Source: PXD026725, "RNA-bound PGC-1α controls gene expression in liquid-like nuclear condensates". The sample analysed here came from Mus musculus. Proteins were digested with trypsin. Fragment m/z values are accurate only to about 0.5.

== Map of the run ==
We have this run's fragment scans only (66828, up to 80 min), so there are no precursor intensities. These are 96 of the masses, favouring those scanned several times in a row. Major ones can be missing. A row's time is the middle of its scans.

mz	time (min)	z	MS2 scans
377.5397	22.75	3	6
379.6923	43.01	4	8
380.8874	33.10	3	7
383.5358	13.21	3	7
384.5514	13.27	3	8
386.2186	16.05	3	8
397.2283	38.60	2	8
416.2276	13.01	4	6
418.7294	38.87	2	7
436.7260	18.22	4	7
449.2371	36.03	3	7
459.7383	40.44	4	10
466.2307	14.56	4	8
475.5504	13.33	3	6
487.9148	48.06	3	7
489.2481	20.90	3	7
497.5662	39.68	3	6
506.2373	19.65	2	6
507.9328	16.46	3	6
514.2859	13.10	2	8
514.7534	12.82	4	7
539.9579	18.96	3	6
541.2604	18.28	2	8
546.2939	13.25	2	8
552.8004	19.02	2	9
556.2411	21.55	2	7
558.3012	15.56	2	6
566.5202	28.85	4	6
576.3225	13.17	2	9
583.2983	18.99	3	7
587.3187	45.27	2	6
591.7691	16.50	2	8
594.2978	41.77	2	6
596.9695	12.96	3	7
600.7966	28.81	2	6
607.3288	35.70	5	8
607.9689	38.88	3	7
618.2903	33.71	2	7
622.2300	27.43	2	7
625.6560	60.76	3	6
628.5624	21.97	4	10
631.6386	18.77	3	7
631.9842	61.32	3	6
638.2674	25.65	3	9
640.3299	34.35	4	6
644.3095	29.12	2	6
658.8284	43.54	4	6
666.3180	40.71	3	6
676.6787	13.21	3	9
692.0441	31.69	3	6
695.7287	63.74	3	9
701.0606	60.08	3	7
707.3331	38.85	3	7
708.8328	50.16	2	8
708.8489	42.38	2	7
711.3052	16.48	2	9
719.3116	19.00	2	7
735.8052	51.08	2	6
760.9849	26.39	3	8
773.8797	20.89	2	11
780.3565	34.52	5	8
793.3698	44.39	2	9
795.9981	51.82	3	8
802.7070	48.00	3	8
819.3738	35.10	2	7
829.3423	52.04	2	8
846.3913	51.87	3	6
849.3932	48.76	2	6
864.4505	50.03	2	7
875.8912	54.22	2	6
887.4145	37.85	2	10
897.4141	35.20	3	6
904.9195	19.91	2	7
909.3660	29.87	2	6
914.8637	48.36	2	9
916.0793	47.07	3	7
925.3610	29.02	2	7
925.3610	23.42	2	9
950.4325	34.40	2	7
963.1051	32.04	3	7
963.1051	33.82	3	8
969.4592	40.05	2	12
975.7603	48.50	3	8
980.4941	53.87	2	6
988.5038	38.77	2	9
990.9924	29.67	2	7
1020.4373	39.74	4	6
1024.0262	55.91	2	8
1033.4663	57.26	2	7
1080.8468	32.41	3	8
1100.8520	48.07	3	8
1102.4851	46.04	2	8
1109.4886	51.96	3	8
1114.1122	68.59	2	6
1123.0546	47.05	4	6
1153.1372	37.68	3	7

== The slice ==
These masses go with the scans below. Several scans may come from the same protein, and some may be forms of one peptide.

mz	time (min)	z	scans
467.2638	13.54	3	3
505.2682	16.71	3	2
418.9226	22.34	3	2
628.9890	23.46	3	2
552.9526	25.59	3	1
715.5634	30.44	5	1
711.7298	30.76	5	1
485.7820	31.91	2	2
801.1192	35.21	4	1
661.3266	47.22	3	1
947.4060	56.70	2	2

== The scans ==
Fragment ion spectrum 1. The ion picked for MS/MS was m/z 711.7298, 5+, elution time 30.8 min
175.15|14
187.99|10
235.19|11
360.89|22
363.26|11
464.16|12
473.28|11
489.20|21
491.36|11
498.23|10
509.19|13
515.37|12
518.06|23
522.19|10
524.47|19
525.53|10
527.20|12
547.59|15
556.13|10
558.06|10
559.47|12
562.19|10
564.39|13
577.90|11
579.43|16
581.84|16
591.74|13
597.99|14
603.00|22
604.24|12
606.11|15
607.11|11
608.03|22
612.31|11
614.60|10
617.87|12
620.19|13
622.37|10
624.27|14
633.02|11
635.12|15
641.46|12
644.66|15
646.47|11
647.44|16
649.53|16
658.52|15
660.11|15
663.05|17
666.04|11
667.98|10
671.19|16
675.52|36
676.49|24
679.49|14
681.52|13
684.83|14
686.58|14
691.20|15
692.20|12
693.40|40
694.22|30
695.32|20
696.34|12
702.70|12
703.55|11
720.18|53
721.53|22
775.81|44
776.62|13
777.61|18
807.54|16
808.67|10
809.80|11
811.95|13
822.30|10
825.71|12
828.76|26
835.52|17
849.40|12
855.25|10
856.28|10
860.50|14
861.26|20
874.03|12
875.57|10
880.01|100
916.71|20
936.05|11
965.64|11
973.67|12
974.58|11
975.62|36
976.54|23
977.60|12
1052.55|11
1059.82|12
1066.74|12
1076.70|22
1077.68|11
Match: no reliable match

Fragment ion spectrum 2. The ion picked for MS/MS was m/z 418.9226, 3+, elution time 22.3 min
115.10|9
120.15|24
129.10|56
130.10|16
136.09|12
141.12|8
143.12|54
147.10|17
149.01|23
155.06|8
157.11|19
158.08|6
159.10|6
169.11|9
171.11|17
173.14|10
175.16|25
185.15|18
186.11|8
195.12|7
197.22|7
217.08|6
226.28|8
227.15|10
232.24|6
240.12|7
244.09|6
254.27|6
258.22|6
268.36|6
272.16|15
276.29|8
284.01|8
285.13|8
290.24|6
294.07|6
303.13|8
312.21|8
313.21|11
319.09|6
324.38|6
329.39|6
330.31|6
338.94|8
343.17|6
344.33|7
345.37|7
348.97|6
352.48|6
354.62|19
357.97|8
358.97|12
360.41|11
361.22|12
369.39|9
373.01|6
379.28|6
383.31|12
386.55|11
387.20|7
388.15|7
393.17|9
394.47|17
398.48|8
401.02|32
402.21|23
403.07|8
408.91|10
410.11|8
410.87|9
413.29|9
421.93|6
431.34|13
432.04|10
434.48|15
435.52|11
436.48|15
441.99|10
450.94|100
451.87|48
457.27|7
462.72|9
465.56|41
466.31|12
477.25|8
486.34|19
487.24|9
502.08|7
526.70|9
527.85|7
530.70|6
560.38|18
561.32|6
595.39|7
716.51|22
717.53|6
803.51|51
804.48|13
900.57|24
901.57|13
Match: AVIAPSGVEKKR
Probability: 0.99
Labelled peaks: y8^2+ (450.94) | a2 (143.12) | y7 (803.51) | y1 (175.16) | y8 (900.57) | y6 (716.51) | y1-H2O (157.11) | y9^2+ (486.34) | y4 (560.38) | b2 (171.11) | y3 (431.34) | y7 isotope (804.48) | y8 isotope (901.57) | y6^2+ (358.97) | y2 (303.13) | y6 isotope (717.53) | y4 isotope (561.32)

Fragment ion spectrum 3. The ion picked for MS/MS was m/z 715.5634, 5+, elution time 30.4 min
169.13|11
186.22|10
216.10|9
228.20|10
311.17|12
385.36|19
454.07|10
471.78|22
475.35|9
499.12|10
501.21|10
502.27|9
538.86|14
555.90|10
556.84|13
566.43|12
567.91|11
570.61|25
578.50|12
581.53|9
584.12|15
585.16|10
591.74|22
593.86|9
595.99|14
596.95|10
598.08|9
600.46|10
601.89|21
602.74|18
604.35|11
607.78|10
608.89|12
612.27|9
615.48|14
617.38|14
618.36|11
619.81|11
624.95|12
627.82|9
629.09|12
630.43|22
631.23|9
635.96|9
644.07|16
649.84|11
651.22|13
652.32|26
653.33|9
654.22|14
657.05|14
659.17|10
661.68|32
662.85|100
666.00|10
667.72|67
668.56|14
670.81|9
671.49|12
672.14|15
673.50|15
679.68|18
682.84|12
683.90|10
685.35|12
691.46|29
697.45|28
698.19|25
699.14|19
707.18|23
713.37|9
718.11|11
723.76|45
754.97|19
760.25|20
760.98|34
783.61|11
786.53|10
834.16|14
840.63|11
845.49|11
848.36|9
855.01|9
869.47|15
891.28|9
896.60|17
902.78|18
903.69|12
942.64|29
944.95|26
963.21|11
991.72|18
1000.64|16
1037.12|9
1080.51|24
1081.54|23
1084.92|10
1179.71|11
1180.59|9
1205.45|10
Match: (pyro)-QAQPSSKPASDVVQPAPVHTQGQVNDENRRPPR
Probability: 0.25
Labelled peaks: y17^3+ (667.72) | y19^3+ (723.76) | b11 (1080.51) | y17^2+ (1000.64) | b3 (311.17) | b12 (1179.71) | b12 isotope (1180.59)

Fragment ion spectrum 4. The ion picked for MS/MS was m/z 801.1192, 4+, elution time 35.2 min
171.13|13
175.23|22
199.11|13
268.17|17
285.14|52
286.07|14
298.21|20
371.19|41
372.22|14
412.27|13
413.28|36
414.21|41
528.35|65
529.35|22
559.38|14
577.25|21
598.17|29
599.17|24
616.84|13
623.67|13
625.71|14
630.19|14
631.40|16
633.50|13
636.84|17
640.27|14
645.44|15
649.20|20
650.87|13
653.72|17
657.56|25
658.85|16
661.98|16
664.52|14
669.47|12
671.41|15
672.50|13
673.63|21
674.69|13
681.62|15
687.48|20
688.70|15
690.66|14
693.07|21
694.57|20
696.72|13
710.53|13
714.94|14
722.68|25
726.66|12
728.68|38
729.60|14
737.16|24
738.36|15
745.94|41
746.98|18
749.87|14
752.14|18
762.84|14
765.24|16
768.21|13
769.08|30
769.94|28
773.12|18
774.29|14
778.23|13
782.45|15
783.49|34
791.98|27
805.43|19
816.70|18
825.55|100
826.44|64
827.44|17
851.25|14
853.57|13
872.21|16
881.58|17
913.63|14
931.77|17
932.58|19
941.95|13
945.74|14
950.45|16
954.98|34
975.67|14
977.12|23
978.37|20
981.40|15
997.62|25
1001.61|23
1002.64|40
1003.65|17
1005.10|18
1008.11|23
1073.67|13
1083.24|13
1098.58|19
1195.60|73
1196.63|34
Match: FHEYLDGDKQEGAC(cam)QEVPTGDPAEPGAKR
Probability: 0.99
Labelled peaks: y8 (825.55) | y12 (1195.60) | y5 (528.35) | y8 isotope (826.44) | b2 (285.14) | b13^2+ (745.94) | b3 (414.21) | y7 (728.68) | y4-H2O or y8^2+ (413.28) | y12 isotope (1196.63) | y6 (657.56) | y10 (997.62) | y5 isotope (529.35) | y1 (175.23) | b4 (577.25) | b6 (805.43) | y11 (1098.58) | y7 isotope (729.60) | b12^2+ or y7-H2O (710.53)

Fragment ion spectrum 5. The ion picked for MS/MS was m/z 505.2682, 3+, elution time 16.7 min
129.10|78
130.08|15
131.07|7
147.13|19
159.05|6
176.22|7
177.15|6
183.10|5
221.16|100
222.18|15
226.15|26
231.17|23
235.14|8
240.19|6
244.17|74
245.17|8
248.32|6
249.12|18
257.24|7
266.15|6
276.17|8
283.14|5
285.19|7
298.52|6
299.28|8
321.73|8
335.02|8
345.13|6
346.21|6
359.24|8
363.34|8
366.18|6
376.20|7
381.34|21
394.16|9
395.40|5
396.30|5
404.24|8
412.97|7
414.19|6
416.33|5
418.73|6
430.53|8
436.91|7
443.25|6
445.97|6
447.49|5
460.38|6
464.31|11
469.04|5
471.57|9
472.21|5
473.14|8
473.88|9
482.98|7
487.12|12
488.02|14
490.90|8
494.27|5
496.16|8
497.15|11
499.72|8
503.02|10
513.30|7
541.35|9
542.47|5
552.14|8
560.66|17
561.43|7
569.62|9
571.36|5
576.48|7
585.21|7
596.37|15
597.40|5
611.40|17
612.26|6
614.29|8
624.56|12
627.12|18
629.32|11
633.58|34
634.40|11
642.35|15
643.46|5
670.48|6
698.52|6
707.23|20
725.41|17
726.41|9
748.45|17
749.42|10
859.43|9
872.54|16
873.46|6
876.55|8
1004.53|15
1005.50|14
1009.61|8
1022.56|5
Match: TFKQHFESKHPK
Probability: 0.99
Labelled peaks: a2 (221.16) | y1-H2O (129.10) | y2 (244.17) | y10^2+ (633.58) | y2-H2O (226.15) | b2-H2O (231.17) | y3 (381.34) | y11^2+ (707.23) | y1 (147.13) | b2 (249.12) | y6 (725.41) | y7 (872.54) | y5 (596.37) | b5 (642.35) | y9^2+ (569.62) | y6 isotope (726.41) | y8 (1009.61) | y6^2+ (363.34) | b3-H2O (359.24) | y7^2+ (436.91) | y7 isotope (873.46) | b5 isotope (643.46) | y5 isotope (597.40)

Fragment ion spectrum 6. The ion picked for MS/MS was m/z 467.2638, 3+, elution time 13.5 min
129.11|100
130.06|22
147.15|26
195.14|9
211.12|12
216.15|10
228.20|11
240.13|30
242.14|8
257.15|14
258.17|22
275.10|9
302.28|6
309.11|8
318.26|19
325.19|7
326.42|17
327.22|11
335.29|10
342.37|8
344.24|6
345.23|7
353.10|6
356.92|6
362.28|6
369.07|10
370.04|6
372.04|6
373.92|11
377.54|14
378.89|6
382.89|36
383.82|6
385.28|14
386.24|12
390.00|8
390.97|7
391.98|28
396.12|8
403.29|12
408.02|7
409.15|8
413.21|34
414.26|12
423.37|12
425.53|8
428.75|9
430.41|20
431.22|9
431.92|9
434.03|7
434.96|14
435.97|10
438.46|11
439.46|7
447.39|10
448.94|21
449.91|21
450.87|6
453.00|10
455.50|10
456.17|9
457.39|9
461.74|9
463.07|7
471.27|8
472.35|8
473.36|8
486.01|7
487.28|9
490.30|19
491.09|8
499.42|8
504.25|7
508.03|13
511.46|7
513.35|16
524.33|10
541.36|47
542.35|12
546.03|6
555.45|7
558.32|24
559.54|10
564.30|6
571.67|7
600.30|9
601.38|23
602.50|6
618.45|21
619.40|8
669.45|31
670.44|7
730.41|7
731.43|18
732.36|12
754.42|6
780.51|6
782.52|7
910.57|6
Match: ARGQQKIQSQQK
Probability: 0.99
Labelled peaks: y1-H2O (129.11) | b5 (541.36) | b7-H2O^2+ (382.89) | b4 (413.21) | b6 (669.45) | b7^2+ or y10^3+ (391.98) | y1 (147.15) | y9^2+ (558.32) | y5-NH3 (601.38) | y2-NH3 (258.17) | y5 (618.45) | y7^2+ (430.41) | y4 (490.30) | y6 (731.43) | b6-H2O^2+ (326.42) | a5 (513.35) | y2-H2O or a3 (257.15) | y3-H2O or a4 (385.28) | b2-NH3 (211.12) | b4 isotope (414.26) | y3 (403.29) | b5 isotope (542.35) | b2 (228.20) | b6^2+ (335.29) | b5-NH3 (524.33) | y5-H2O (600.30) | y2 (275.10) | b9^2+ (499.42) | y5 isotope (619.40) | b6 isotope (670.44) | b7 (782.52) | y5-NH3 isotope (602.50) | b8 (910.57)

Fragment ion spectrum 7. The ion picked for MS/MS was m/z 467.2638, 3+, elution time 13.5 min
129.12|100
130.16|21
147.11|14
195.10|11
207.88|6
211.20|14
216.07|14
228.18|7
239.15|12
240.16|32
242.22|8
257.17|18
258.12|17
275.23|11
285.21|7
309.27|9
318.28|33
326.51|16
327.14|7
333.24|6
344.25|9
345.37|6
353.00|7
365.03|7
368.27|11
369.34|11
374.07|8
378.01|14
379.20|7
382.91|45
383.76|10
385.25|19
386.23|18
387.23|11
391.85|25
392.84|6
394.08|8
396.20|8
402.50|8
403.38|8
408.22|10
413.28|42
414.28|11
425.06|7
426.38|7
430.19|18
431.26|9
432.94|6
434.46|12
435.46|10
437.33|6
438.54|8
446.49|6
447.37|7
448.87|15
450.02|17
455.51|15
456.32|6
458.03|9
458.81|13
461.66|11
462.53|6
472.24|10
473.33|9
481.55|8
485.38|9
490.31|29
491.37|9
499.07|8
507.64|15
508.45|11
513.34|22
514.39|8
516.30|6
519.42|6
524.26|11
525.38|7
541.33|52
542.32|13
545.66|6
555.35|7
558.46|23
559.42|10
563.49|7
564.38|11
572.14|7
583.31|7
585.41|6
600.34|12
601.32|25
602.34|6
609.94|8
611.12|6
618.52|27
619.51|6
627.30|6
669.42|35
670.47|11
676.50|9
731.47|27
Same precursor as scan 6 and at about the same time. Recurring here: scan 6's b5, b6, y1, y2, y3, y4, y6 and y9^2+.
Match: ARGQQKIQSQQK
Probability: 0.99
Labelled peaks: y1-H2O (129.12) | b5 (541.33) | b7-H2O^2+ (382.91) | b4 (413.28) | b6 (669.42) | y4 (490.31) | y6 (731.47) | b7^2+ or y10^3+ (391.85) | y5-NH3 (601.32) | y9^2+ (558.46) | y3-H2O or a4 (385.25) | a3 or y2-H2O (257.17) | b2-NH3 (211.20) | y1 (147.11) | b5 isotope (542.32) | y5-H2O (600.34) | y2 (275.23) | b5-NH3 (524.26) | b6 isotope (670.47) | b4 isotope (414.28) | y4 isotope (491.37) | b4-NH3 (396.20) | y3 (403.38) | b2 (228.18) | b3 (285.21) | b10^2+ (563.49) | y5-NH3 isotope (602.34)

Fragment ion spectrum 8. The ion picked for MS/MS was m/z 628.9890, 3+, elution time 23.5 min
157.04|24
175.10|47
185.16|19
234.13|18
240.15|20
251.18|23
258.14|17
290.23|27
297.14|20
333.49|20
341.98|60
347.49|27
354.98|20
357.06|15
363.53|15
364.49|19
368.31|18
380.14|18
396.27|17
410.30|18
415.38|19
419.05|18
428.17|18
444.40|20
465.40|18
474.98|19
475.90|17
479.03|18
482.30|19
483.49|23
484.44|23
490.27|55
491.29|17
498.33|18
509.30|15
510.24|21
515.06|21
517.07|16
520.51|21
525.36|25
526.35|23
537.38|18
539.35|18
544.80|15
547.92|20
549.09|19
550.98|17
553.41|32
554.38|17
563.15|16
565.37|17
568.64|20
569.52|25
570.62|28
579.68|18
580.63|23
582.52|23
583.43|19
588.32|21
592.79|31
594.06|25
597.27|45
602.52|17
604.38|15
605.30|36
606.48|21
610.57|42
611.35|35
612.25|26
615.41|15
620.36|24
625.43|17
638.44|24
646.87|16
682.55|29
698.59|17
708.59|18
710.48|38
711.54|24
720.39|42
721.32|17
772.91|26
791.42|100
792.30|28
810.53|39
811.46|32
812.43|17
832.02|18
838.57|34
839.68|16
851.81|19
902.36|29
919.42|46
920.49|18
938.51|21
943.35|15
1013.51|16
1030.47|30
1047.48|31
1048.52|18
Match: RKIQALQQQADDAEDR
Probability: 0.99
Labelled peaks: y7 (791.42) | y4 (490.27) | y1 (175.10) | y8 (919.42) | y6 (720.39) | b6 (710.48) | y5 (605.30) | b7 (838.57) | y9 (1047.48) | a6 (682.55) | y7 isotope (792.30) | y2 (290.23) | b9^2+ (547.92) | y8 isotope (920.49) | y9 isotope (1048.52) | b12^2+ (698.59) | y6 isotope (721.32) | y4 isotope (491.29) | b7 isotope (839.68)

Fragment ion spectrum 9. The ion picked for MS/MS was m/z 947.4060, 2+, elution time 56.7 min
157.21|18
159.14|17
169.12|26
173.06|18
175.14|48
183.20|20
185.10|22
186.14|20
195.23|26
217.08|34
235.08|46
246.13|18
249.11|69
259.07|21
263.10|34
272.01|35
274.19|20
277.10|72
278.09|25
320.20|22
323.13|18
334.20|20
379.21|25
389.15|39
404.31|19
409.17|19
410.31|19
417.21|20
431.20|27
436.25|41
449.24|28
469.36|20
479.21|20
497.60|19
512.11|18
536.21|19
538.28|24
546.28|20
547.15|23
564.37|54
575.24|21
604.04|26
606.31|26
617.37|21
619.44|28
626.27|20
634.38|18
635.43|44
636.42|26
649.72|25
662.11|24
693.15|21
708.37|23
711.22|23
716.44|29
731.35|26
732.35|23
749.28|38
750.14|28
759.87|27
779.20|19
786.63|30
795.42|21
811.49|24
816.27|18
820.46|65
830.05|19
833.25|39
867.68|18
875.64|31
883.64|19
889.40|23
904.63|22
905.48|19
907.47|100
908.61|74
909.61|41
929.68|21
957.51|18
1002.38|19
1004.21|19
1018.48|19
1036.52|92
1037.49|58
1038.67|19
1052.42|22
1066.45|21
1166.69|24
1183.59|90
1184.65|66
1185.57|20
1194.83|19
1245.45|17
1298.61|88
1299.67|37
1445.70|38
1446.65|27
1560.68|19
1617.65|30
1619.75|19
Match: FEGDFDFESANAQFNR
Probability: 0.99
Labelled peaks: y8 (907.47) | y9 (1036.52) | y10 (1183.59) | y11 (1298.61) | y8 isotope (908.61) | b2 (277.10) | a2 (249.11) | y10 isotope (1184.65) | y7 (820.46) | y9 isotope (1037.49) | y4 (564.37) | y1 (175.14) | y5 (635.43) | y3 (436.25) | y6 (749.28) | y12 (1445.70) | y11 isotope (1299.67) | y14 (1617.65) | b4 (449.24) | y12 isotope (1446.65) | b4-H2O (431.20) | y6-H2O (731.35) | b6 (711.22) | b2-H2O (259.07) | y5-H2O (617.37) | y4-H2O (546.28) | b3 (334.20) | y13 (1560.68) | y9-H2O (1018.48) | y1-H2O (157.21)

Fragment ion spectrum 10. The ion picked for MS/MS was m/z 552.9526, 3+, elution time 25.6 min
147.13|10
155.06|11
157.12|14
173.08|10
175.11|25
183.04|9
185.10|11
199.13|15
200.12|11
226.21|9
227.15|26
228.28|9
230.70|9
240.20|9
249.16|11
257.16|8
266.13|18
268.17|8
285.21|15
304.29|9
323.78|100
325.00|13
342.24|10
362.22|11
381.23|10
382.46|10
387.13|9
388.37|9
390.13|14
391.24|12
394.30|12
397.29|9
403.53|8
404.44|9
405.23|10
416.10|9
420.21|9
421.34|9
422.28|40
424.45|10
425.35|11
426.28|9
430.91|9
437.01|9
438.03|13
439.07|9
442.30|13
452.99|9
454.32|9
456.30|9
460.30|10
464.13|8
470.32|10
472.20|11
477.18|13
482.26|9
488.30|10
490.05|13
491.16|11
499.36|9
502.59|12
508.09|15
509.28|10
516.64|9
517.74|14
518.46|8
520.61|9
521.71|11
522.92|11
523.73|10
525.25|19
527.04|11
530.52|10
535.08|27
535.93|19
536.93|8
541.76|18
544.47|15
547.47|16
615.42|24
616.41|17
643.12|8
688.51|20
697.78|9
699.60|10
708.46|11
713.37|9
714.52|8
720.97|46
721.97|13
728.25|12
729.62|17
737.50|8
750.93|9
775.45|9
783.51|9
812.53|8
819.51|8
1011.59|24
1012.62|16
Match: AQGLQRELDGERER
Probability: 0.99
Labelled peaks: y5^2+ (323.78) | y1 (175.11) | b9 (1011.59) | y12^2+ (729.62) | b9 isotope (1012.62) | y3 (460.30) | y2 (304.29) | b7 (783.51) | b3 (257.16)

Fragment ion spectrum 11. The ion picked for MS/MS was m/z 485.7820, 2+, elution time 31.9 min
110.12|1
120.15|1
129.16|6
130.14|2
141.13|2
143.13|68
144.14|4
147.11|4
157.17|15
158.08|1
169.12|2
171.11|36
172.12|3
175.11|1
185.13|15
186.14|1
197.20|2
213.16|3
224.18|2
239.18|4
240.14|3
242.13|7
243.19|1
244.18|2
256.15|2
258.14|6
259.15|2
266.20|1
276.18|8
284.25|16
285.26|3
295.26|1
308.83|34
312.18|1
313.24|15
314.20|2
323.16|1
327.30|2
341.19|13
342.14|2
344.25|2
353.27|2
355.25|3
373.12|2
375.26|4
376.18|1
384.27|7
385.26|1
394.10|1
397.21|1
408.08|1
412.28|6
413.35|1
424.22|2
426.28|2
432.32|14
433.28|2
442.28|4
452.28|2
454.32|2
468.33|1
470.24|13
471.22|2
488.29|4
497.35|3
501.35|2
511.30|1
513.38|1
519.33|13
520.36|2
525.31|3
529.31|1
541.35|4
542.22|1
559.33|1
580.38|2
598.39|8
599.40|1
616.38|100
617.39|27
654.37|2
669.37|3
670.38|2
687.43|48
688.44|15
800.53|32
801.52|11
Relative to scan 2, the neutral mass is about 284.20 Da lighter. Recurring here: scan 2's b2. Moved by the same mass: that scan's y3 to 147.11 (y1 here), y4 to 276.18 (y2 here), y6 to 432.32 (y4 here), y7 to 519.33 (y5 here), y8 to 616.38 (y6 here).
Match: AVIAPSGVEK
Probability: 0.99
Labelled peaks: y6 (616.38) | a2 (143.13) | y7 (687.43) | b2 (171.11) | y6^2+ (308.83) | y8 (800.53) | y6 isotope (617.39) | b3 (284.25) | y7 isotope (688.44) | y4 (432.32) | y5 (519.33) | y8 isotope (801.52) | y2 (276.18) | y6-H2O (598.39) | y1-H2O (129.16) | y2-H2O (258.14) | y1 (147.11) | y3 (375.26) | y7-H2O (669.37) | b4 (355.25) | y4 isotope (433.28) | b5 (452.28) | y5 isotope (520.36) | y3 isotope (376.18)

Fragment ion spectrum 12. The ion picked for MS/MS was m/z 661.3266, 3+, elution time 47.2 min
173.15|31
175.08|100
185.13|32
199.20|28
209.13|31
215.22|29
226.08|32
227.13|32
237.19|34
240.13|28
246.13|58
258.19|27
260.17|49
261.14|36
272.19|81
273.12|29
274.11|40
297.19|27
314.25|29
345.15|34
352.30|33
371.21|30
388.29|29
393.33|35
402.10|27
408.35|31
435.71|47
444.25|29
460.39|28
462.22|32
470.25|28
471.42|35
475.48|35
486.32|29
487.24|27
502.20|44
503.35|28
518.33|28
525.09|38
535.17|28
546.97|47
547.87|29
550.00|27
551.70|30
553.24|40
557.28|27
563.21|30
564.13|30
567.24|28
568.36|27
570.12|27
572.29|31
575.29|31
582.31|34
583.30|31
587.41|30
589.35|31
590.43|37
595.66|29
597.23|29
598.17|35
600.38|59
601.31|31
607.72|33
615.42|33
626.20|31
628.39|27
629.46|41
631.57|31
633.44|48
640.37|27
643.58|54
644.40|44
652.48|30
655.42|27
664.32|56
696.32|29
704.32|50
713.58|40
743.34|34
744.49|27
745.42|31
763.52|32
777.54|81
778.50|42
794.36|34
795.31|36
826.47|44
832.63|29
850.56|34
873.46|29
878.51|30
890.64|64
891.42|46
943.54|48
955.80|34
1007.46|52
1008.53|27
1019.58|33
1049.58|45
Match: AMKDEEKMEILEM(ox)QLK
Probability: 0.99
Labelled peaks: a2 (175.08) | y6 (777.54) | y7 or y14^2+ (890.64) | y5 (664.32) | b6 or y11^2+ (704.32) | y2 (260.17) | b9^2+ (546.97) | y13^2+ (826.47) | y6 isotope (778.50) | y8 (1019.58) | b5 (575.29) | y3 (388.29) | y7-NH3 (873.46) | b3-NH3 (314.25) | y11^3+ (470.25) | y4 (535.17) | y4-NH3 (518.33) | precursor-H2O^3+ (655.42) | b5-H2O (557.28)

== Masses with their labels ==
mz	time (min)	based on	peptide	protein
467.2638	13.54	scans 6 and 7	ARGQQKIQSQQK	Znf706
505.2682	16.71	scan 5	TFKQHFESKHPK	Znf706
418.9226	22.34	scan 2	AVIAPSGVEKKR	Ndufb11
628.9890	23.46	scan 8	RKIQALQQQADDAEDR	Tpm4
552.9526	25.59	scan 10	AQGLQRELDGERER	Tpm4
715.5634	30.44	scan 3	(pyro)-QAQPSSKPASDVVQPAPVHTQGQVNDENRRPPR (only a guess)	Lsm14b, if the peptide is right
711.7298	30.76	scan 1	unlabelled	-
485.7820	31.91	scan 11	AVIAPSGVEK	Ndufb11
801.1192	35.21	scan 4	FHEYLDGDKQEGAC(cam)QEVPTGDPAEPGAKR	Dus3l
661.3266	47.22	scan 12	AMKDEEKMEILEM(ox)QLK	Tpm4
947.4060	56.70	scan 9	FEGDFDFESANAQFNR	Lsm14b

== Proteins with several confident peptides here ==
- Scans 2 and 11: 2 peptides of NADH dehydrogenase [ubiquinone] 1 beta subcomplex subunit 11, mitochondrial (Ndufb11, O09111). These scans cover residues 34-45 of its 151 residues.
- Scans 5, 6 and 7: 2 peptides of Zinc finger protein 706 (Znf706, Q9D115). These scans cover residues 2-13 and 53-64 of its 76 residues.
- Scans 8, 10 and 12: 3 peptides of Tropomyosin alpha-4 chain (Tpm4, Q6IRU2). These scans cover residues 12-41 and 98-113 of its 248 residues.